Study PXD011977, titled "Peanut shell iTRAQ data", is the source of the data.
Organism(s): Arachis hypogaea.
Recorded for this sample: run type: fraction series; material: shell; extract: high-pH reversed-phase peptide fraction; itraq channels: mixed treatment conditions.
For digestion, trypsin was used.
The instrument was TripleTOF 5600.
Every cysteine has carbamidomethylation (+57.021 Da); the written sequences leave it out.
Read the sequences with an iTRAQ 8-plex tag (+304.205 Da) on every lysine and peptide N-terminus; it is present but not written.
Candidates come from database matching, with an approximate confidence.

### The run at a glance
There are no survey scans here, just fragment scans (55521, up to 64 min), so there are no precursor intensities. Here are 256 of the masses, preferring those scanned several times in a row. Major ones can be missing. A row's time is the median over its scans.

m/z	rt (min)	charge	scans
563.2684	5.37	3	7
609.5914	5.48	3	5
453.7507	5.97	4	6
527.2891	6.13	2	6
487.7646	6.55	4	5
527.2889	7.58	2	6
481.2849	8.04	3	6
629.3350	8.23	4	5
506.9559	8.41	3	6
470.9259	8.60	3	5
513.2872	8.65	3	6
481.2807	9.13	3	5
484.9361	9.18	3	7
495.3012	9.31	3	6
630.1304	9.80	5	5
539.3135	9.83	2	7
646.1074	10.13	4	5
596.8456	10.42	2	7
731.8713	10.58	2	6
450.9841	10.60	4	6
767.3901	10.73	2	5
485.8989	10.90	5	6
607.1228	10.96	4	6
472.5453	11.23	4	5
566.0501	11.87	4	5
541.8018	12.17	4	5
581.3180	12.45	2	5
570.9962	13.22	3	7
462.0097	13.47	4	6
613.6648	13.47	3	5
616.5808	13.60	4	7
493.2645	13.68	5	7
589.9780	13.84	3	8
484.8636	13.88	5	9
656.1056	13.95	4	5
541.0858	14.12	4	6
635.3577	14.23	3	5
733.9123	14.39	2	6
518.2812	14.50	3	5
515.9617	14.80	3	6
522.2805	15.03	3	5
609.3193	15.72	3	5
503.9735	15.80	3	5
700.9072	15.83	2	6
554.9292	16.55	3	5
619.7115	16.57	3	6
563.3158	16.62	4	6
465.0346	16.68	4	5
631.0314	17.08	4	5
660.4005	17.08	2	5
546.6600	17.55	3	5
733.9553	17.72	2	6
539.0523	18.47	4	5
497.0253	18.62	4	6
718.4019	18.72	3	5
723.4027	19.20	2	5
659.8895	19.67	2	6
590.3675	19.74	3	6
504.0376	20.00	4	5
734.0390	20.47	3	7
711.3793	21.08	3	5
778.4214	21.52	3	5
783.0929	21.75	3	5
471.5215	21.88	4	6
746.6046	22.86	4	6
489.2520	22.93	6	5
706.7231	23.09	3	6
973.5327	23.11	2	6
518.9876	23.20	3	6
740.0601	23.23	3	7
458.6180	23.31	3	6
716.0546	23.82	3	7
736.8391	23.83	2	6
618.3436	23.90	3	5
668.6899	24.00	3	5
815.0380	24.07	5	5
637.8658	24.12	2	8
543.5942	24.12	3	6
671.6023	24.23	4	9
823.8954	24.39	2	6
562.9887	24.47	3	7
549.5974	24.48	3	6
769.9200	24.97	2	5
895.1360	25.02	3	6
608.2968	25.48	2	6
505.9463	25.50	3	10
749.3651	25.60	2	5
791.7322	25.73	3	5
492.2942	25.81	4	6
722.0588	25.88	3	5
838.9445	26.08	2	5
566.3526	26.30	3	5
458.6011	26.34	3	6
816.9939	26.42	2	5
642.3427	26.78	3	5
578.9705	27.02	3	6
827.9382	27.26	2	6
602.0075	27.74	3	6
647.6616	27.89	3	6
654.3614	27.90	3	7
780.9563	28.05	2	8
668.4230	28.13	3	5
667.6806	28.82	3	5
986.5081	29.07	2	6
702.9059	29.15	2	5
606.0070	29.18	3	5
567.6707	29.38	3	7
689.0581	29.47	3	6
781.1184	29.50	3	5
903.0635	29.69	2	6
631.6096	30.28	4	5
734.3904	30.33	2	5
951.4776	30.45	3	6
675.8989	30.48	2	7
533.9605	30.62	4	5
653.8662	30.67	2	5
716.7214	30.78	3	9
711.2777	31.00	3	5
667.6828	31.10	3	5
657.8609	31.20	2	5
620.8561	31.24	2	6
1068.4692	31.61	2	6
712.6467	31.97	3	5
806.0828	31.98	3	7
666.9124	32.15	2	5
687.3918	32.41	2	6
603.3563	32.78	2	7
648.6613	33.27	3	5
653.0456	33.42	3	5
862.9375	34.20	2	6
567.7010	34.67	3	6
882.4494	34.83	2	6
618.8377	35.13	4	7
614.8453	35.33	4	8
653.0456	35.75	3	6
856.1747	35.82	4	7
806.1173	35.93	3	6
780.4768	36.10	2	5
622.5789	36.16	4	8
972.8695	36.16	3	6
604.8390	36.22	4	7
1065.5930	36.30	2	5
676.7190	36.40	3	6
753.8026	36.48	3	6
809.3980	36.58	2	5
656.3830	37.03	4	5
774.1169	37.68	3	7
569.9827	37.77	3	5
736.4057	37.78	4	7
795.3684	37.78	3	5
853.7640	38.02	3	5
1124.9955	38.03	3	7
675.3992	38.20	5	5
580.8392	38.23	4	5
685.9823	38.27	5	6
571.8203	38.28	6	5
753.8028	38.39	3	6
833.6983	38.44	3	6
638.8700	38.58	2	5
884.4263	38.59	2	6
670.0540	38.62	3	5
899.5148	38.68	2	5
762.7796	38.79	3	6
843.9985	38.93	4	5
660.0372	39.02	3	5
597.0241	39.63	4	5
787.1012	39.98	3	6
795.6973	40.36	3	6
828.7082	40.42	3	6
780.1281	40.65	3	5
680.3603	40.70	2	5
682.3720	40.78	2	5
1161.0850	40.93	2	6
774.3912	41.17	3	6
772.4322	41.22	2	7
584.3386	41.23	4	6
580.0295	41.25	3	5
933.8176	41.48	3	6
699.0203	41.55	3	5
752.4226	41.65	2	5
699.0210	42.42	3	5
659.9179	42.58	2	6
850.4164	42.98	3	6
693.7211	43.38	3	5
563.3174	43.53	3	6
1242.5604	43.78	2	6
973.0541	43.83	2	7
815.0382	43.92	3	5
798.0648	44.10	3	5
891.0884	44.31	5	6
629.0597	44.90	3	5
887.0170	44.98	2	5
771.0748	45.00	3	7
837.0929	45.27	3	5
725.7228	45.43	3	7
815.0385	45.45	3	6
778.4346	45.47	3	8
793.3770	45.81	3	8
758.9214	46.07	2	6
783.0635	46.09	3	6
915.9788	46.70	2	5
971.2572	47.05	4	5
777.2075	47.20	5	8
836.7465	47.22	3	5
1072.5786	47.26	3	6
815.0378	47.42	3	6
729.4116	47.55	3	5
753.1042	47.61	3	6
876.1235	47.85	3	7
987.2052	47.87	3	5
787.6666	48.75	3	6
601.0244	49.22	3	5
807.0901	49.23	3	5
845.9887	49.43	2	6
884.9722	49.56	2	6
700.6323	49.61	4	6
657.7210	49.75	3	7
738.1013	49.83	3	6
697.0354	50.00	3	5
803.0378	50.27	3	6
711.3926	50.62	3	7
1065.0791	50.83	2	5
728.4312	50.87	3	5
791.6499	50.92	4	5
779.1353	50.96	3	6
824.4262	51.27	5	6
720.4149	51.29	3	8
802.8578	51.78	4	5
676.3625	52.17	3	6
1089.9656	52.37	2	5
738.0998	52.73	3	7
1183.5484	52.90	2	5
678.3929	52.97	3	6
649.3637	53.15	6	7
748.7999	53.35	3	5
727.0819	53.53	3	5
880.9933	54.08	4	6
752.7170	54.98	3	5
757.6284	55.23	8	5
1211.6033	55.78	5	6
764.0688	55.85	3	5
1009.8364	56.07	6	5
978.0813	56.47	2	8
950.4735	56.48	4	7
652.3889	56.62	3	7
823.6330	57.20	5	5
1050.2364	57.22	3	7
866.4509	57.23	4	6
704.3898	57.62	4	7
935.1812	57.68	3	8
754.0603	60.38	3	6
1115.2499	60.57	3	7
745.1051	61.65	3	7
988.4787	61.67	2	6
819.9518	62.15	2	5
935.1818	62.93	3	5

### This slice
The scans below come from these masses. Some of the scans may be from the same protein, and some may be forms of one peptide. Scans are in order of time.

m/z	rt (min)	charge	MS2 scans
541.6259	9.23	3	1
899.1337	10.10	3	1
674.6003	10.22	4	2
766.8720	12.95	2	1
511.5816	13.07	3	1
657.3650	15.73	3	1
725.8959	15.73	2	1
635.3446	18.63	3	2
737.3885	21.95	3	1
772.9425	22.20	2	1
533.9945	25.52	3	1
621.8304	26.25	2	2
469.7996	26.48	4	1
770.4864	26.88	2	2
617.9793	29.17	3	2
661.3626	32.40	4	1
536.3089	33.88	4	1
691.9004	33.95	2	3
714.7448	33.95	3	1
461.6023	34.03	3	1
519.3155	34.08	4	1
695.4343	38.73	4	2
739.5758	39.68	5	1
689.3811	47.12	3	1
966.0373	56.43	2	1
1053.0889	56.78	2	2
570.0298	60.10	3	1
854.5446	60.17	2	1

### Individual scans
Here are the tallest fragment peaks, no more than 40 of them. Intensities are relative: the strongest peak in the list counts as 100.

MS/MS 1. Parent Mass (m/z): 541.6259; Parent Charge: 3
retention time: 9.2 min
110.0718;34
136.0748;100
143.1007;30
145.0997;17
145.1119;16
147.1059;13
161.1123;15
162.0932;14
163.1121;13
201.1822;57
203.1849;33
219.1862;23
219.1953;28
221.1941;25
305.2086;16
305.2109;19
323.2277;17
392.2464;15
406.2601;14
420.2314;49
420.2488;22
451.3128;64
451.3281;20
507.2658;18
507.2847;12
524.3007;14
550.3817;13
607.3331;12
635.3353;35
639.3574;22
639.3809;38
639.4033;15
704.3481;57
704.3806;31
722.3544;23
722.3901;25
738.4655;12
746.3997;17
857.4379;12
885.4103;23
Match: DSQSYVGMK
Probability: 99%
Source protein: Uncharacterized protein (Ahy_B06g080530, A0A444YI88)
Identified fragments:
* 136.0748 = imm(Y)
* 305.2086 = whole tag
* 392.2464 = a1
* 420.2314 = b1
* 451.3128 = y1
* 507.2658 = b2
* 607.3331 = a3
* 635.3353 = b3
* 639.3809 = y3
* 704.3481 = b4-H2O
* 722.3544 = b4
* 885.4103 = b5

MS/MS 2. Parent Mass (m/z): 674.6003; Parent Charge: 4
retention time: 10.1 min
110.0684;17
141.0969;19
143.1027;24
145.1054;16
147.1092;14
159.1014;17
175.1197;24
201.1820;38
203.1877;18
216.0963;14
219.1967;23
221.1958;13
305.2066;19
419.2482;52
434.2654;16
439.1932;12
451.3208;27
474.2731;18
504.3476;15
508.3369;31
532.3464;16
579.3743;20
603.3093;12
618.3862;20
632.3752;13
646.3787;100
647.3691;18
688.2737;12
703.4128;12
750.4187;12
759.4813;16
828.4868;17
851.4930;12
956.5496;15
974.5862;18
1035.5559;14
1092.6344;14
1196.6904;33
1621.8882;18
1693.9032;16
Match: NLNISQPSGSQDDPSTGNAGK
Probability: 90%
Source protein: Uncharacterized protein (Ahy_A09g042160, A0A445BF05)
Identified fragments:
* 216.0963 = SQ internal
* 419.2482 = b1
* 451.3208 = y1
* 504.3476 = a2
* 508.3369 = y2
* 532.3464 = b2
* 579.3743 = y3
* 618.3862 = a3
* 646.3787 = b3
* 759.4813 = b4
* 828.4868 = b5-H2O
* 851.4930 = y6
* 956.5496 = b6-H2O
* 1035.5559 = y8

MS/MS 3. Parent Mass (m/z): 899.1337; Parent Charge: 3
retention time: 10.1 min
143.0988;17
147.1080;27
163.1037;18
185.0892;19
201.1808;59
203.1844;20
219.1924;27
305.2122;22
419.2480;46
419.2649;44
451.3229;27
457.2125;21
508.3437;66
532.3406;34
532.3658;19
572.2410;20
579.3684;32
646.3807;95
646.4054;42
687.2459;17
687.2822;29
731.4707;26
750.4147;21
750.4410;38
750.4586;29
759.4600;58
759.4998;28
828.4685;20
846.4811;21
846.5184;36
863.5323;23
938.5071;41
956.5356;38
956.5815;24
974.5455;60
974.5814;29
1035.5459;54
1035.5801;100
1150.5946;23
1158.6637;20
The same neutral mass as scan 2, in a different charge state and at about the same time. The peaks in common include scan 2's b1, b2, b3, y1, y2 and y3.
Match: NLNISQPSGSQDDPSTGNAGK
Probability: 99%
Source protein: Uncharacterized protein (Ahy_A09g042160, A0A445BF05)
Identified fragments:
* 305.2122 = whole tag
* 419.2480 = b1
* 451.3229 = y1
* 508.3437 = y2
* 532.3406 = b2
* 579.3684 = y3
* 646.3807 = b3
* 731.4707 = a4
* 750.4410 = y5
* 759.4600 = b4
* 938.5071 = y7
* 956.5356 = b6-H2O
* 974.5455 = b6
* 1035.5801 = y8
* 1150.5946 = y9
* 1158.6637 = b8

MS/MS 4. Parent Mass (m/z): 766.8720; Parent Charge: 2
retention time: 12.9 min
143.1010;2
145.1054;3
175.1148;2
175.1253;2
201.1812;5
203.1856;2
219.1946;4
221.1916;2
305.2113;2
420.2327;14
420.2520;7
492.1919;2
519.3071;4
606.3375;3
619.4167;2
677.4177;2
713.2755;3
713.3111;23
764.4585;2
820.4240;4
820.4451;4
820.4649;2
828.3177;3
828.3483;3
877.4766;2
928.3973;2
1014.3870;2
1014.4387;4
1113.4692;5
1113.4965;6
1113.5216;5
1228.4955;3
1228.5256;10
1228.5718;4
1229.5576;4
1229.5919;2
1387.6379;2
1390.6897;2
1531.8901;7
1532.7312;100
Match: DVSVDGFCSSR
Probability: 99%
Source protein: Protein EXORDIUM-like 2 (Ahy_B10g101235, A0A444WZ15)
Identified fragments:
* 305.2113 = whole tag
* 420.2327 = b1
* 492.1919 = y4-NH3
* 519.3071 = b2
* 606.3375 = b3
* 713.3111 = y6
* 820.4451 = b5
* 828.3177 = y7
* 1014.4387 = y9
* 1113.4965 = y10
* 1532.7312 = precursor

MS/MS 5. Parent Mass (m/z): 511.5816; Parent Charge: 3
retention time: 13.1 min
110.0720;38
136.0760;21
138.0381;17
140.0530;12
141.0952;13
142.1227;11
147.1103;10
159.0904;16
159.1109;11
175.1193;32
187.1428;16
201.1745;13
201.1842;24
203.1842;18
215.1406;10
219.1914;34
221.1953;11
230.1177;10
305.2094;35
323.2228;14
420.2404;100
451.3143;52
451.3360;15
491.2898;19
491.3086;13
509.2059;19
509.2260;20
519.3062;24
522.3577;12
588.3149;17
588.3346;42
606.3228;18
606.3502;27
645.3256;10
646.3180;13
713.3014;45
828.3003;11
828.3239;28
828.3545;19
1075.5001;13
The same neutral mass as scan 4, in a different charge state and at about the same time. The peaks in common include that scan's b1, b2, b3, y6 and y7.
Match: DVSVDGFCSSR
Probability: 99%
Source protein: Protein EXORDIUM-like 2 (Ahy_B10g101235, A0A444WZ15)
Identified fragments:
* 175.1193 = y1
* 305.2094 = whole tag
* 420.2404 = b1
* 491.3086 = a2
* 509.2059 = y4
* 519.3062 = b2
* 588.3346 = b3-H2O
* 606.3502 = b3
* 713.3014 = y6
* 828.3239 = y7

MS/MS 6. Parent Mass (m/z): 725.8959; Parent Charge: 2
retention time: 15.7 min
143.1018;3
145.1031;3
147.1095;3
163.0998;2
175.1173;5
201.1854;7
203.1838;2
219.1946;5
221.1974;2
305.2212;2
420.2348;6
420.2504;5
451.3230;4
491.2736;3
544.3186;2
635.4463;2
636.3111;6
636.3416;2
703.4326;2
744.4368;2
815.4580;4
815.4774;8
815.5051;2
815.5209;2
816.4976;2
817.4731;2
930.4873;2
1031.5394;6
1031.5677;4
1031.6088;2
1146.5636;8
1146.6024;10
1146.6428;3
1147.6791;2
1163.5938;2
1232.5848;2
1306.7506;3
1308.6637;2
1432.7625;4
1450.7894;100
Match: DTDASIANALR
Probability: 99%
Source protein: DNA-directed RNA polymerase RpoA/D/Rpb3-type domain-containing protein (Ahy_A04g020182, A0A444ZJ00)
Identified fragments:
* 175.1173 = y1
* 420.2348 = b1
* 544.3186 = y5
* 636.3111 = b3
* 744.4368 = y7
* 815.4774 = y8
* 930.4873 = y9
* 1031.5394 = y10
* 1146.5636 = b9-NH3
* 1163.5938 = b9

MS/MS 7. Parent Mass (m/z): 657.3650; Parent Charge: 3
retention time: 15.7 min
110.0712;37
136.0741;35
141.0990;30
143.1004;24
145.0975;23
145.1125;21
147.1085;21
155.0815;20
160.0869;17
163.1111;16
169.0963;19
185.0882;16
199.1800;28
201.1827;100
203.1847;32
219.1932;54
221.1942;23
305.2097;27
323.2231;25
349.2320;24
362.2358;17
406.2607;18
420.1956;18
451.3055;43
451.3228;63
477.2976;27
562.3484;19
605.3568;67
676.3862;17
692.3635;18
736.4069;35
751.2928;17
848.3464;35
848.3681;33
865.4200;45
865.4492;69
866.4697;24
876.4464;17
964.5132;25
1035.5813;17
Match: TAQMEVAELNQK
Probability: 99%
Source protein: NAB domain-containing protein (Ahy_A05g024693, A0A445D6E3)
Identified fragments:
* 406.2607 = b1
* 451.3228 = y1
* 477.2976 = b2
* 562.3484 = y2-NH3
* 605.3568 = b3
* 676.3862 = y3-NH3
* 736.4069 = b4
* 865.4492 = b5
* 964.5132 = b6

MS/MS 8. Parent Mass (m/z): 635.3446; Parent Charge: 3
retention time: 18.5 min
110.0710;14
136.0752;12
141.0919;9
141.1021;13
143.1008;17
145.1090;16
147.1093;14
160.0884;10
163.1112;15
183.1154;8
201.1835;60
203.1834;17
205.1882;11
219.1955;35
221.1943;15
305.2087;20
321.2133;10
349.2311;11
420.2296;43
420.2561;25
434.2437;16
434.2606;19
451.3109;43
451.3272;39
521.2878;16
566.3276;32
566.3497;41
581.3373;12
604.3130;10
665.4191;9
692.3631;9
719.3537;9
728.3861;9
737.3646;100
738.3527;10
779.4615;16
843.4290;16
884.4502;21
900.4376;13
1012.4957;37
Match: DTTDFQLNVDK
Probability: 99%
Source protein: Protein kinase domain-containing protein (Ahy_B09g097333, A0A444XPC4)
Identified fragments:
* 451.3109 = y1
* 521.2878 = b2
* 566.3497 = y2
* 665.4191 = y3
* 719.3537 = b4-H2O
* 737.3646 = b4
* 779.4615 = y4
* 884.4502 = b5
* 1012.4957 = b6

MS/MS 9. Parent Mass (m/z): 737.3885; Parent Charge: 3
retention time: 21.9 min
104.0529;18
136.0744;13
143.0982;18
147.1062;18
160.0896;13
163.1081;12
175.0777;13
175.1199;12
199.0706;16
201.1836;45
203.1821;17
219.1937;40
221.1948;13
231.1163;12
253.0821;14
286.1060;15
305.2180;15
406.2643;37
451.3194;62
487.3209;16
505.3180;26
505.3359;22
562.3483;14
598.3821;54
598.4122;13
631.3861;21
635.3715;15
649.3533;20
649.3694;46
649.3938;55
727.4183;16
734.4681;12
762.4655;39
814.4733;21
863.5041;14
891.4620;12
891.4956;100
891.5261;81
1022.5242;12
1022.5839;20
Match: TVSGIEMASSESEFK
Probability: 99%
Source protein: Uncharacterized protein (Ahy_A09g042160, A0A445BF05)
Identified fragments:
* 104.0529 = imm(M)
* 406.2643 = b1
* 451.3194 = y1
* 487.3209 = b2-H2O
* 505.3359 = b2
* 598.3821 = y2
* 649.3938 = b4
* 727.4183 = y3
* 734.4681 = a5
* 762.4655 = b5
* 814.4733 = y4
* 891.4956 = b6

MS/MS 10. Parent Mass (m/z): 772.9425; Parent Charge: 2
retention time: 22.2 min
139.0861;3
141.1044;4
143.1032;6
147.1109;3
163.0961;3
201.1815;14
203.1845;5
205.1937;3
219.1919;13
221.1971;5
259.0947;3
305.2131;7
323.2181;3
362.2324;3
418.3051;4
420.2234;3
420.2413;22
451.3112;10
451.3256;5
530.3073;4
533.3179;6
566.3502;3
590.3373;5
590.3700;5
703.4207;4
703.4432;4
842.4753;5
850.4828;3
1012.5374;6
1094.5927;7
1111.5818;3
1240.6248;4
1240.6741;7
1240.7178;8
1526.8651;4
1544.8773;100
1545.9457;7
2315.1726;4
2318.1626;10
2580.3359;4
Match: DIGIFEDK
Probability: 90%
Source protein: Miraculin (Ahy_A05g023623, A0A445D4J1)
Identified fragments:
* 420.2413 = b1
* 451.3112 = y1
* 533.3179 = b2
* 566.3502 = y2
* 590.3373 = b3
* 703.4207 = b4
* 850.4828 = b5
* 1012.5374 = y6

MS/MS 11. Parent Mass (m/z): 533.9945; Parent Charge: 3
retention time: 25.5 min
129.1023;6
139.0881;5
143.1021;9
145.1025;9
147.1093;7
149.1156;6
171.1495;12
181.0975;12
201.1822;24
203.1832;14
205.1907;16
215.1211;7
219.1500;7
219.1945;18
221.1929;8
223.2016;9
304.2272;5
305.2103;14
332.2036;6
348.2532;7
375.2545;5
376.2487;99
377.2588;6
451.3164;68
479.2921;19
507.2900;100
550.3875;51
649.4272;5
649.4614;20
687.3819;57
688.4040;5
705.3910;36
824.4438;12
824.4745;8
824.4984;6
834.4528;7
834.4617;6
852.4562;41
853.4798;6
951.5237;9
Match: AMPTFVVVK
Probability: 99%
Source protein: Thioredoxin domain-containing protein (Ahy_A10g050952, A0A445BAY6)
Identified fragments:
* 305.2103 = whole tag
* 348.2532 = a1
* 376.2487 = b1
* 451.3164 = y1
* 479.2921 = a2
* 507.2900 = b2
* 550.3875 = y2
* 649.4614 = y3
* 687.3819 = b4-H2O
* 705.3910 = b4
* 834.4528 = b5-H2O
* 852.4562 = b5
* 951.5237 = b6

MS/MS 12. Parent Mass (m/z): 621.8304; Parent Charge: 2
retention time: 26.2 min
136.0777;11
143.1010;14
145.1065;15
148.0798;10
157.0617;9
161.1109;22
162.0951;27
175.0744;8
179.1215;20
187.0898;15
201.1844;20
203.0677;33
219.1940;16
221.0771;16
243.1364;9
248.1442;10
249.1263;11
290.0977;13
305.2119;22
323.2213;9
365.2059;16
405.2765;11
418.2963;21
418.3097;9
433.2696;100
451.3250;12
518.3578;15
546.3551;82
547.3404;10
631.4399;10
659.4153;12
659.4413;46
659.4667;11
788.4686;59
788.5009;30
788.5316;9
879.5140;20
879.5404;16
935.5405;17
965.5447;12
Match: QLIEFSDS
Probability: 99%
Source protein: acetate--CoA ligase (Ahy_A06g029363, A0A445CT72)
Identified fragments:
* 203.0677 = y2-H2O
* 221.0771 = y2
* 290.0977 = y3-H2O
* 305.2119 = whole tag
* 405.2765 = a1
* 433.2696 = b1
* 518.3578 = a2
* 546.3551 = b2
* 631.4399 = a3
* 659.4413 = b3
* 788.4686 = b4
* 935.5405 = b5

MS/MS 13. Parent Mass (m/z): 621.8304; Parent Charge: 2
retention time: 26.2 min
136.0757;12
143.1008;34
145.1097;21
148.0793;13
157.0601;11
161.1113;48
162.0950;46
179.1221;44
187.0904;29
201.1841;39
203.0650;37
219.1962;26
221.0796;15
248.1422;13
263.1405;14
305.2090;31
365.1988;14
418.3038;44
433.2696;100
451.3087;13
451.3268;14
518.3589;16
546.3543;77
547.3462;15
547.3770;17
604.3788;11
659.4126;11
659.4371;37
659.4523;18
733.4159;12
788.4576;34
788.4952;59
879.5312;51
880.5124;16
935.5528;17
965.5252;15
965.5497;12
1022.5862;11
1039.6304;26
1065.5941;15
Same precursor as scan 12 and at about the same time. Recurring here: that scan's b1, b2, b3, b5 and y2.
Match: QLIEFSDS
Probability: 99%
Source protein: acetate--CoA ligase (Ahy_A06g029363, A0A445CT72)
Identified fragments:
* 203.0650 = y2-H2O
* 221.0796 = y2
* 433.2696 = b1
* 518.3589 = a2
* 546.3543 = b2
* 659.4371 = b3
* 788.4952 = b4
* 935.5528 = b5
* 1022.5862 = b6

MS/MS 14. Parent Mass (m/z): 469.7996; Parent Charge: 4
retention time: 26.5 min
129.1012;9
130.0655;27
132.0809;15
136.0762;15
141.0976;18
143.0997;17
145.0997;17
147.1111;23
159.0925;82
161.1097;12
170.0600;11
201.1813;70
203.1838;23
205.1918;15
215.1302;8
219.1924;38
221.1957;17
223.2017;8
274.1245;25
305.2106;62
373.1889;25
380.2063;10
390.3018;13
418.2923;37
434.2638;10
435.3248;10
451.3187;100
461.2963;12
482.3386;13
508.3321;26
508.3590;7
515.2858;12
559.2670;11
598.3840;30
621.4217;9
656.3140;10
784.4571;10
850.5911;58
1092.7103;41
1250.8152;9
Match: IKIEWFK
Probability: 95%
Source protein: acetate--CoA ligase (Ahy_A06g029363, A0A445CT72)
Identified fragments:
* 159.0925 = imm(W)
* 305.2106 = whole tag
* 390.3018 = a1
* 418.2923 = b1
* 451.3187 = y1
* 482.3386 = b3(2+)
* 598.3840 = y2
* 784.4571 = y3
* 850.5911 = b2
* 1092.7103 = b4

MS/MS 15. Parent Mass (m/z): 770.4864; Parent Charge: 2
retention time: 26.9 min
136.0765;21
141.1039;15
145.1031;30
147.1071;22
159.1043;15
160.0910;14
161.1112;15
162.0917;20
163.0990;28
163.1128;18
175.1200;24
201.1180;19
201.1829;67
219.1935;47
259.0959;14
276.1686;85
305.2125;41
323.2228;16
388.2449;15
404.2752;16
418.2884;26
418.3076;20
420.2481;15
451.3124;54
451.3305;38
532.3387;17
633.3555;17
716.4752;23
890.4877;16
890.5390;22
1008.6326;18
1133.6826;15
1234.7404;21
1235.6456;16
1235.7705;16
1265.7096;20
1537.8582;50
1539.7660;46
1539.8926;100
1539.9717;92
Match: INPLLAYK
Probability: 90%
Source protein: Protein TIC 214 (ycf1, A0A1C7D2B7)
Identified fragments:
* 136.0765 = imm(Y)
* 305.2125 = whole tag
* 418.2884 = b1
* 451.3124 = y1
* 532.3387 = b2
* 1008.6326 = y6
* 1539.9717 = precursor

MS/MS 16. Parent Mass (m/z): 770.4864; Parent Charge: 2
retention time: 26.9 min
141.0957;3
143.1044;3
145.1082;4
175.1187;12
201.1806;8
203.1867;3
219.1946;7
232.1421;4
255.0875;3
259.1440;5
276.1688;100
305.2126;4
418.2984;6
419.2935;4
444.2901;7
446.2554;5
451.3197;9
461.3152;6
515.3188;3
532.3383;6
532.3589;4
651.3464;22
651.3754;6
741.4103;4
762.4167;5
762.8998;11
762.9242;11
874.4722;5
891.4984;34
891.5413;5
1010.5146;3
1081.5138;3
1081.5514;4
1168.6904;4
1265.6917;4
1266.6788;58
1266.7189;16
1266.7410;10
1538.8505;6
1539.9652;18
The same precursor as scan 15 and at about the same time. Recurring here: scan 15's b1, b2 and y1.
Match: INPLLAYK
Probability: 60%
Other possibilities: none of these (40%)
Source protein: Protein TIC 214 (ycf1, A0A1C7D2B7), if the peptide is right
Identified fragments:
* 305.2126 = whole tag
* 418.2984 = b1
* 451.3197 = y1
* 515.3188 = b2-NH3
* 532.3383 = b2
* 1539.9652 = precursor

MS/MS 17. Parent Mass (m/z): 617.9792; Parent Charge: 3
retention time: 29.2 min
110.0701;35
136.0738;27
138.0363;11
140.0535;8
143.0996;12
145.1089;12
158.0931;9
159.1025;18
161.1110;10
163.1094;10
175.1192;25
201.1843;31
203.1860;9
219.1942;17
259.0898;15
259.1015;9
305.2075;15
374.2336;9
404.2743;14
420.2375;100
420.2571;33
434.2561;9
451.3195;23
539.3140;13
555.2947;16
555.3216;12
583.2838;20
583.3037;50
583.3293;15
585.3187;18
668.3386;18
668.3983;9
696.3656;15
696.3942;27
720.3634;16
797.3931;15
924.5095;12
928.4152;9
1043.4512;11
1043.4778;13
Match: DYIIDMEENLHR
Probability: 99%
Source protein: Protein TIC 214 (ycf1, A0A1C7D2B7)
Identified fragments:
* 110.0701 = imm(H)
* 136.0738 = imm(Y)
* 158.0931 = y1-NH3
* 175.1192 = y1
* 420.2375 = b1
* 539.3140 = y4
* 583.3037 = b2
* 668.3386 = y5
* 668.3983 = a3
* 696.3942 = b3
* 797.3931 = y6
* 924.5095 = b5
* 928.4152 = y7
* 1043.4512 = y8

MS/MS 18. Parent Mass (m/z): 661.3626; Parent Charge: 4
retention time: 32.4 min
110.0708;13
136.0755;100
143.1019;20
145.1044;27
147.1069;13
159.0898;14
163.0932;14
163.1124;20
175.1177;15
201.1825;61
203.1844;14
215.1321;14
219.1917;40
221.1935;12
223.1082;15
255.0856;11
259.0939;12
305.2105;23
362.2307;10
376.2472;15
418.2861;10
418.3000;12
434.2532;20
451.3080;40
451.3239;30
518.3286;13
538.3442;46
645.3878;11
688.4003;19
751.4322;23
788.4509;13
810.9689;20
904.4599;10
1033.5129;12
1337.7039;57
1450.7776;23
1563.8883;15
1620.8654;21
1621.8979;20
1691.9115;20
Match: EGYTLRPTDLLGAYSYSK
Probability: 99%
Source protein: Auxin transport protein BIG (Ahy_Scaffold8g108391, A0A444WN27)
Identified fragments:
* 136.0755 = imm(Y)
* 305.2105 = whole tag
* 434.2532 = b1
* 451.3239 = y1
* 538.3442 = y2
* 788.4509 = y4
* 1337.7039 = b9
* 1450.7776 = b10
* 1563.8883 = b11
* 1620.8654 = b12
* 1691.9115 = b13

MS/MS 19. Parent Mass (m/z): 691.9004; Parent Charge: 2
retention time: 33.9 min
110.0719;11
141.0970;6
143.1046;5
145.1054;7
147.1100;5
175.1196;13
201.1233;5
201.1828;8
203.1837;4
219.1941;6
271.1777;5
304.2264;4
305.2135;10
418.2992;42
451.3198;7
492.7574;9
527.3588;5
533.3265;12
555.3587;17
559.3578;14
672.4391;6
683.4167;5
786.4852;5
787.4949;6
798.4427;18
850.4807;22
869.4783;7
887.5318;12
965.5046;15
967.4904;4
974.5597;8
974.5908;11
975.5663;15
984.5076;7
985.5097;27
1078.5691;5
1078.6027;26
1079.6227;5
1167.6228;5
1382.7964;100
Match: IDTFVQSIR
Probability: 90%
Source protein: Thioredoxin domain-containing protein (Ahy_A10g050952, A0A445BAY6)
Identified fragments:
* 175.1196 = y1
* 271.1777 = y2-NH3
* 305.2135 = whole tag
* 418.2992 = b1
* 533.3265 = b2
* 850.4807 = y7
* 965.5046 = y8
* 1078.5691 = b7-NH3
* 1382.7964 = precursor

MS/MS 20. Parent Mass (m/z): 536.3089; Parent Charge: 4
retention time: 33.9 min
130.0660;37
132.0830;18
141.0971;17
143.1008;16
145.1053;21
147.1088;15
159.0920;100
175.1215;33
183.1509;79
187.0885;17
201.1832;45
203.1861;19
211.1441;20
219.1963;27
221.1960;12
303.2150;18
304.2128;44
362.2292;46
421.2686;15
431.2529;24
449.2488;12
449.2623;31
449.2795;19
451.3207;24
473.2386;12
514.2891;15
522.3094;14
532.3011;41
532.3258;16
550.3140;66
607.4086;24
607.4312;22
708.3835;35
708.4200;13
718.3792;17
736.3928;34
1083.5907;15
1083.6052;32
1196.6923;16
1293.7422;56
Match: GSTWIPIFDVDKR
Probability: 99%
Source protein: Rhodanese domain-containing protein (Ahy_B03g068700, A0A445AAJ8)
Identified fragments:
* 159.0920 = imm(W)
* 175.1215 = y1
* 211.1441 = IP internal
* 304.2128 = y2(2+)
* 362.2292 = b1
* 421.2686 = a2
* 431.2529 = b2-H2O
* 449.2623 = b2
* 473.2386 = PIFD internal
* 522.3094 = a3
* 532.3011 = b3-H2O
* 550.3140 = b3
* 607.4086 = y2
* 718.3792 = b4-H2O
* 736.3928 = b4
* 1083.6052 = y6
* 1196.6923 = y7
* 1293.7422 = y8

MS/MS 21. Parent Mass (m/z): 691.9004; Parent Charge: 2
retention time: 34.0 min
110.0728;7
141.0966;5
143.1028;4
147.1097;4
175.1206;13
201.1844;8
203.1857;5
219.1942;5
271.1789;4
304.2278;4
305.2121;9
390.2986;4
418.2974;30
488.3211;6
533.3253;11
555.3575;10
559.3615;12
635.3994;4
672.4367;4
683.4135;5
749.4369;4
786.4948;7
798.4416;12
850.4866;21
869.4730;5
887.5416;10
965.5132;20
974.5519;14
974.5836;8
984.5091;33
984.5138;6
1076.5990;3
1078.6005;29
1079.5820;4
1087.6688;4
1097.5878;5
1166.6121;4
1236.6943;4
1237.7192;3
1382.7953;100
The same precursor as scan 19 and at about the same time. Recurring here: that scan's b1, b2, y1, y7 and y8.
Match: IDTFVQSIR
Probability: 99%
Source protein: Thioredoxin domain-containing protein (Ahy_A10g050952, A0A445BAY6)
Identified fragments:
* 175.1206 = y1
* 271.1789 = y2-NH3
* 418.2974 = b1
* 533.3253 = b2
* 749.4369 = y6
* 850.4866 = y7
* 965.5132 = y8

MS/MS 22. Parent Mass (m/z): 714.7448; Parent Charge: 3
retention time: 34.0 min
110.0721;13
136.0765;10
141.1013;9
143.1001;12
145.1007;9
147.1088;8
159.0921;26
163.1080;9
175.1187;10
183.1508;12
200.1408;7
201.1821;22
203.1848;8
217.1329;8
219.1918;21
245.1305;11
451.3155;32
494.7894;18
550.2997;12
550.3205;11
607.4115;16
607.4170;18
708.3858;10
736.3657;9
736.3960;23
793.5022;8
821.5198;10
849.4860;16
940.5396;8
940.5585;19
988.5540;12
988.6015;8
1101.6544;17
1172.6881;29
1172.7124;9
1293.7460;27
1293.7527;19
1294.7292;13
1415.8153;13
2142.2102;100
The same neutral mass as scan 20, in a different charge state and at about the same time. The peaks in common include scan 20's b3, b4, y1, y2 and y8.
Match: GSTWIPIFDVDKR
Probability: 99%
Source protein: Rhodanese domain-containing protein (Ahy_B03g068700, A0A445AAJ8)
Identified fragments:
* 159.0921 = imm(W)
* 175.1187 = y1
* 550.3205 = b3
* 607.4170 = y2
* 736.3960 = b4
* 821.5198 = y4
* 849.4860 = b5
* 1293.7460 = y8

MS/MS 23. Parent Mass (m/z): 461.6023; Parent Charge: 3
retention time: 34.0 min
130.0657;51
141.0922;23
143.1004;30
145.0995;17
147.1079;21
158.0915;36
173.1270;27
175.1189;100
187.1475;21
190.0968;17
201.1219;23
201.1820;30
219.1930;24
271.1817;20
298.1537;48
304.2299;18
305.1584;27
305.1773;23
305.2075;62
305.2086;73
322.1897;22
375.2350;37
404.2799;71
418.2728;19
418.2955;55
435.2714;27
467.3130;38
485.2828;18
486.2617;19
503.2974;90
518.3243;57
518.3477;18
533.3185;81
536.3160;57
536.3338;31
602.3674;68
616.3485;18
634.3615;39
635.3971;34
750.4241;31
Same neutral mass as scan 19, at another charge and at about the same time. Recurring here: that scan's b1, b2 and y1.
Match: IDTFVQSIR
Probability: 99%
Source protein: Thioredoxin domain-containing protein (Ahy_A10g050952, A0A445BAY6)
Identified fragments:
* 158.0915 = y1-NH3
* 175.1189 = y1
* 271.1817 = y2-NH3
* 375.2350 = y3
* 418.2955 = b1
* 485.2828 = y4-H2O
* 486.2617 = y4-NH3
* 503.2974 = y4
* 533.3185 = b2
* 602.3674 = y5
* 616.3485 = b3-H2O
* 634.3615 = b3

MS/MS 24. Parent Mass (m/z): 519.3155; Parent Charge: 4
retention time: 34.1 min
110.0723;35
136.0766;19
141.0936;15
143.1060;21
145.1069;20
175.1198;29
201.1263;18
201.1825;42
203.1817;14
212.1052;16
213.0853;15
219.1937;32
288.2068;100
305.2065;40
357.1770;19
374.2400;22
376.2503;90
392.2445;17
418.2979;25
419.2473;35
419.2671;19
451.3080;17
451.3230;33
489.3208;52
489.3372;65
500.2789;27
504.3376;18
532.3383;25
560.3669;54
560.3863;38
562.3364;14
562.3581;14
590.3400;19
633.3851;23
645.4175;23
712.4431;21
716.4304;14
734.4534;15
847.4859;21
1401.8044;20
Match: ALALGADLVVHSATK
Probability: 90%
Source protein: plant cystathionine gamma-synthase (Ahy_A10g047649, A0A445B325)
Identified fragments:
* 110.0723 = imm(H)
* 357.1770 = LGAD internal
* 376.2503 = b1
* 451.3230 = y1
* 489.3372 = b2
* 560.3669 = b3
* 847.4859 = y5
* 1401.8044 = y11

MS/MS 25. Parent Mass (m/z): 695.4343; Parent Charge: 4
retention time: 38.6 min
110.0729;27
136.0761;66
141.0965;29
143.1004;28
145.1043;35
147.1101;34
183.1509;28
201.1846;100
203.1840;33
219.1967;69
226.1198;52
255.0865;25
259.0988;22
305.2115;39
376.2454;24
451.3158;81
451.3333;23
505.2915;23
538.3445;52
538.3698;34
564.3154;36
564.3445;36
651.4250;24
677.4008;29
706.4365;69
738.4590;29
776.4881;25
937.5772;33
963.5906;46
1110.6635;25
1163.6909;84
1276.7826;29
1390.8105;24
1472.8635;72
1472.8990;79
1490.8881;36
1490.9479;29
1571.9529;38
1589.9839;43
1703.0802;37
Match: AEKPELLTVILPQSLSK
Probability: 99%
Source protein: Uncharacterized protein (Ahy_B01g056292, A0A445AYG9)
Identified fragments:
* 305.2115 = whole tag
* 376.2454 = b1
* 451.3158 = y1
* 505.2915 = b2
* 538.3445 = y2
* 651.4250 = y3
* 738.4590 = y4
* 937.5772 = b3
* 963.5906 = y6
* 1163.6909 = b5
* 1276.7826 = b6
* 1472.8990 = b8-H2O
* 1490.8881 = b8
* 1571.9529 = b9-H2O
* 1589.9839 = b9
* 1703.0802 = b10

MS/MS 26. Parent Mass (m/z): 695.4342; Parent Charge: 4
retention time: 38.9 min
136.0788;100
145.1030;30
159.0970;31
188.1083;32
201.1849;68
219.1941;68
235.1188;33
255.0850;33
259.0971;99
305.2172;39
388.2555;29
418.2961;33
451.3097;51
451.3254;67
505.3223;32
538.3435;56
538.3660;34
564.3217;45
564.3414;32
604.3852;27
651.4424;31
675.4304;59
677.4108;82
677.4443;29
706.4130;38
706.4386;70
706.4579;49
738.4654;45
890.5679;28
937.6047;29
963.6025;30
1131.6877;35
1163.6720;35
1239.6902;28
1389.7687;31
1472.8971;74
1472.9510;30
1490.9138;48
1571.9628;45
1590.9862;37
Same precursor as scan 25 and at about the same time. The peaks in common include scan 25's b5, b8, y1, y2, y4 and y6.
Match: AEKPELLTVILPQSLSK
Probability: 90%
Source protein: Uncharacterized protein (Ahy_B01g056292, A0A445AYG9)
Identified fragments:
* 305.2172 = whole tag
* 451.3254 = y1
* 538.3435 = y2
* 651.4424 = y3
* 738.4654 = y4
* 937.6047 = b3
* 963.6025 = y6
* 1163.6720 = b5
* 1472.8971 = b8-H2O
* 1490.9138 = b8
* 1571.9628 = b9-H2O

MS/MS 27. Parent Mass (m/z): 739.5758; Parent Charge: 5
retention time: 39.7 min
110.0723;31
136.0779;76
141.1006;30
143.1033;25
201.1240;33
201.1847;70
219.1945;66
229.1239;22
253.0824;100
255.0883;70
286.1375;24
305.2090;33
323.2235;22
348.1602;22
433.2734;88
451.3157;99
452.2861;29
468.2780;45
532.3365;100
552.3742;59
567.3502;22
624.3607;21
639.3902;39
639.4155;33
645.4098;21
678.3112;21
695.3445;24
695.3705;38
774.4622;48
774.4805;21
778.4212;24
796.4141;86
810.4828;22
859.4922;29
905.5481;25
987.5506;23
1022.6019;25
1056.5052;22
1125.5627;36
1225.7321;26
Match: QVIEVEGDSLDVDAHDVFEHDPDLYTK
Probability: 60%
Other possibilities: none of these (40%)
Source protein: DNA replication licensing factor MCM4 (Ahy_A03g016326, A0A445E2W4), if the peptide is right
Identified fragments:
* 110.0723 = imm(H)
* 286.1375 = VEG internal
* 305.2090 = whole tag
* 433.2734 = b1
* 451.3157 = y1
* 532.3365 = b2
* 774.4622 = b4

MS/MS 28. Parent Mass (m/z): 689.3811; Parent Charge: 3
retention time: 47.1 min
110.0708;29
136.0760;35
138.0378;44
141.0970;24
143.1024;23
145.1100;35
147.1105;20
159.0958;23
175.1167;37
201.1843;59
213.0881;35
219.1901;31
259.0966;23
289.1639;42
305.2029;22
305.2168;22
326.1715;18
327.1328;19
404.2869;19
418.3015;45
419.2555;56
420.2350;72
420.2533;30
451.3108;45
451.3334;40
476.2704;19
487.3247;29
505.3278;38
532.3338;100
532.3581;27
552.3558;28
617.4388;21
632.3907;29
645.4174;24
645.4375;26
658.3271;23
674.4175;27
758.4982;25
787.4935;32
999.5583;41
Match: ISVFN[Deamidated]SNPDIVMVGLR
Probability: 25%
Other possibilities: ISVFNSN[Deamidated]PDIVMVGLR (20%); none of these (55%)
Source protein: Auxin transport protein BIG (Ahy_Scaffold8g108391, A0A444WN27), if the peptide is right
Identified fragments, assuming the first:
* 175.1167 = y1
* 418.3015 = b1
* 487.3247 = b2-H2O
* 505.3278 = b2
* 658.3271 = y12(2+)
* 787.4935 = y7
* 999.5583 = y9

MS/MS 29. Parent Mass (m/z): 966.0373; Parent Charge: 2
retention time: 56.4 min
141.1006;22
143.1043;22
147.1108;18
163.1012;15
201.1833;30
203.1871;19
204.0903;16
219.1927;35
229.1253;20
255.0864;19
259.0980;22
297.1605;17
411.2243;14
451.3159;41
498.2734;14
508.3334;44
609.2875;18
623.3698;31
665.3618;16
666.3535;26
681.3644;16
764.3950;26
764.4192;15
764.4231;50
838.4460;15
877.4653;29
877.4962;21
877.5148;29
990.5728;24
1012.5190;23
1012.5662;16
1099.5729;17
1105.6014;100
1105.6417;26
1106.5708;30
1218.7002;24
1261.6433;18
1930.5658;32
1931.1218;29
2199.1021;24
Match: not identified

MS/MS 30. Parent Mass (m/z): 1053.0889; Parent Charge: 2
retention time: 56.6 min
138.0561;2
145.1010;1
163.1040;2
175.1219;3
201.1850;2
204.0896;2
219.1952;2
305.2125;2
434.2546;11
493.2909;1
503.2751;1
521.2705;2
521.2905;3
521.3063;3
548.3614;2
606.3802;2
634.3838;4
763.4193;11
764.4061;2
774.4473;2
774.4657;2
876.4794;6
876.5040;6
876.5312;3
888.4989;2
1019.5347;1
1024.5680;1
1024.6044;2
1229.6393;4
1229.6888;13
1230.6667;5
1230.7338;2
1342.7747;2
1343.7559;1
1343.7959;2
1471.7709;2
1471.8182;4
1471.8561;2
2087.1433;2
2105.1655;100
Match: ESIELPLMNPELFLR
Probability: 99%
Source protein: MHD domain-containing protein (Ahy_B06g079866, A0A444YGE5)
Identified fragments:
* 175.1219 = y1
* 305.2125 = whole tag
* 434.2546 = b1
* 493.2909 = a2
* 503.2751 = b2-H2O
* 521.2905 = b2
* 548.3614 = y4
* 606.3802 = a3
* 634.3838 = b3
* 763.4193 = b4
* 774.4473 = y6
* 876.5040 = b5
* 888.4989 = y7
* 1019.5347 = y8
* 1229.6888 = y10
* 1342.7747 = y11
* 1471.8182 = y12
* 2105.1655 = precursor

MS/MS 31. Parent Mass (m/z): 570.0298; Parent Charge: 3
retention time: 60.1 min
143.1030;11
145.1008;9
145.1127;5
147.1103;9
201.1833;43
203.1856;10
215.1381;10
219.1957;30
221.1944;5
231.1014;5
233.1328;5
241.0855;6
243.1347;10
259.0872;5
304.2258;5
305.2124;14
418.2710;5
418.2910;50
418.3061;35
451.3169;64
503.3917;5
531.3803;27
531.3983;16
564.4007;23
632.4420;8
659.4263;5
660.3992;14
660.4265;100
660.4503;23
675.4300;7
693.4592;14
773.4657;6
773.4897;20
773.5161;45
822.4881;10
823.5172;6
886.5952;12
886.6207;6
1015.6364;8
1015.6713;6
Match: LLELLEELK
Probability: 99%
Source protein: DNA replication licensing factor MCM4 (Ahy_A03g016326, A0A445E2W4)
Identified fragments:
* 215.1381 = LE-CO internal
* 243.1347 = LE internal
* 305.2124 = whole tag
* 418.2910 = b1
* 451.3169 = y1
* 503.3917 = a2
* 531.3803 = b2
* 564.4007 = y2
* 660.4265 = b3
* 675.4300 = y3-H2O
* 773.5161 = b4
* 822.4881 = y4
* 886.5952 = b5
* 1015.6364 = b6

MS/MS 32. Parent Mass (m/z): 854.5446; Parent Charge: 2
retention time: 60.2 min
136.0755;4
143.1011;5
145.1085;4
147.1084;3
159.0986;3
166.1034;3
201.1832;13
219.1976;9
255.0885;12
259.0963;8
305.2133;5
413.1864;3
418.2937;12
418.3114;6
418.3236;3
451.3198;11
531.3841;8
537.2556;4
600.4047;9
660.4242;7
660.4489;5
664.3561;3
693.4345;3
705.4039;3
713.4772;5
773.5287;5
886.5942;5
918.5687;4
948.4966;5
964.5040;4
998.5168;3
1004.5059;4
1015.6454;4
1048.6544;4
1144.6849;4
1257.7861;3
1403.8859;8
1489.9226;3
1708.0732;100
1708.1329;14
Same neutral mass as scan 31, in a different charge state and at about the same time. Recurring here: scan 31's b1, b2, b3, b5, b6 and y1.
Match: LLELLEELK
Probability: 99%
Source protein: DNA replication licensing factor MCM4 (Ahy_A03g016326, A0A445E2W4)
Identified fragments:
* 305.2133 = whole tag
* 418.2937 = b1
* 451.3198 = y1
* 531.3841 = b2
* 660.4242 = b3
* 693.4345 = y3
* 886.5942 = b5
* 1015.6454 = b6
* 1048.6544 = y6
* 1144.6849 = b7
* 1708.0732 = precursor

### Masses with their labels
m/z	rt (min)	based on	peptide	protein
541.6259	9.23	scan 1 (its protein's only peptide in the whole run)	DSQSYVGMK	Uncharacterized protein (A0A444YI88) (rests on one peptide)
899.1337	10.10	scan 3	NLNISQPSGSQDDPSTGNAGK	Uncharacterized protein (A0A445BF05)
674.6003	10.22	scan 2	NLNISQPSGSQDDPSTGNAGK	Uncharacterized protein (A0A445BF05)
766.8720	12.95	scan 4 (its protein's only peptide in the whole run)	DVSVDGFCSSR	Protein EXORDIUM-like 2 (A0A444WZ15) (rests on one peptide)
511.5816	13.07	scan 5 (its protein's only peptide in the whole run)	DVSVDGFCSSR	Protein EXORDIUM-like 2 (A0A444WZ15) (rests on one peptide)
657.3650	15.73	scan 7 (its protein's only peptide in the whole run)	TAQMEVAELNQK	NAB domain-containing protein (A0A445D6E3) (rests on one peptide)
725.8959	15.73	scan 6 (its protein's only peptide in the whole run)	DTDASIANALR	DNA-directed RNA polymerase RpoA/D/Rpb3-type domain-containing protein (A0A444ZJ00) (rests on one peptide)
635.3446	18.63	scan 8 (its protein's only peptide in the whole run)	DTTDFQLNVDK	Protein kinase domain-containing protein (A0A444XPC4) (rests on one peptide)
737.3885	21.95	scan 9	TVSGIEMASSESEFK	Uncharacterized protein (A0A445BF05)
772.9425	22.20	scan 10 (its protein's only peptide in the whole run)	DIGIFEDK	Miraculin (A0A445D4J1) (rests on one peptide)
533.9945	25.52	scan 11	AMPTFVVVK	Thioredoxin domain-containing protein (A0A445BAY6)
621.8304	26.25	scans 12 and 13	QLIEFSDS	acetate--CoA ligase (A0A445CT72)
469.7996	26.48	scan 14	IKIEWFK	acetate--CoA ligase (A0A445CT72)
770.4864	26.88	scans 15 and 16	INPLLAYK	ycf1
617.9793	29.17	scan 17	DYIIDMEENLHR	ycf1
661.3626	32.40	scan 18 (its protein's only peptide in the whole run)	EGYTLRPTDLLGAYSYSK	Auxin transport protein BIG (A0A444WN27) (rests on one peptide)
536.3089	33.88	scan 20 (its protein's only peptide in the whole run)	GSTWIPIFDVDKR	Rhodanese domain-containing protein (A0A445AAJ8) (rests on one peptide)
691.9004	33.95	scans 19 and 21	IDTFVQSIR	Thioredoxin domain-containing protein (A0A445BAY6)
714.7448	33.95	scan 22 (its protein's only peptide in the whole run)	GSTWIPIFDVDKR	Rhodanese domain-containing protein (A0A445AAJ8) (rests on one peptide)
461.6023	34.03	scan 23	IDTFVQSIR	Thioredoxin domain-containing protein (A0A445BAY6)
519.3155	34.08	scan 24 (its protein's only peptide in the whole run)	ALALGADLVVHSATK	plant cystathionine gamma-synthase (A0A445B325) (rests on one peptide)
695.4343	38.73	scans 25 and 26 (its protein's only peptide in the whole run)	AEKPELLTVILPQSLSK	Uncharacterized protein (A0A445AYG9) (rests on one peptide)
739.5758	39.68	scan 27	QVIEVEGDSLDVDAHDVFEHDPDLYTK (uncertain)	DNA replication licensing factor MCM4 (A0A445E2W4), if the peptide is right
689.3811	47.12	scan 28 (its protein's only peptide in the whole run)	ISVFN[Deamidated]SNPDIVMVGLR (only a guess)	Auxin transport protein BIG (A0A444WN27), if the peptide is right (rests on one peptide)
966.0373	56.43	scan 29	unassigned	-
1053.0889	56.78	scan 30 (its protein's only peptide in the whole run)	ESIELPLMNPELFLR	MHD domain-containing protein (A0A444YGE5) (rests on one peptide)
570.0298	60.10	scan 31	LLELLEELK	DNA replication licensing factor MCM4 (A0A445E2W4)
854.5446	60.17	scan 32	LLELLEELK	DNA replication licensing factor MCM4 (A0A445E2W4)

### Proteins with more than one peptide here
- Scans 2, 3 and 9: 2 peptides of Uncharacterized protein (Ahy_A09g042160, A0A445BF05). These scans cover residues 61-81 and 626-640 of its 660 residues.
- Scans 11, 19, 21 and 23: 2 peptides of Thioredoxin domain-containing protein (Ahy_A10g050952, A0A445BAY6). These scans cover residues 128-136 and 156-164 of its 168 residues.
- Scans 12, 13 and 14: 2 peptides of acetate--CoA ligase (Ahy_A06g029363, A0A445CT72). These scans cover residues 190-196 and 896-903 of its 903 residues.
- Scans 15 and 17: 2 peptides of Protein TIC 214 (ycf1, A0A1C7D2B7). These scans cover residues 1062-1069 and 1358-1369 of its 1757 residues. Scan 16 may belong here too.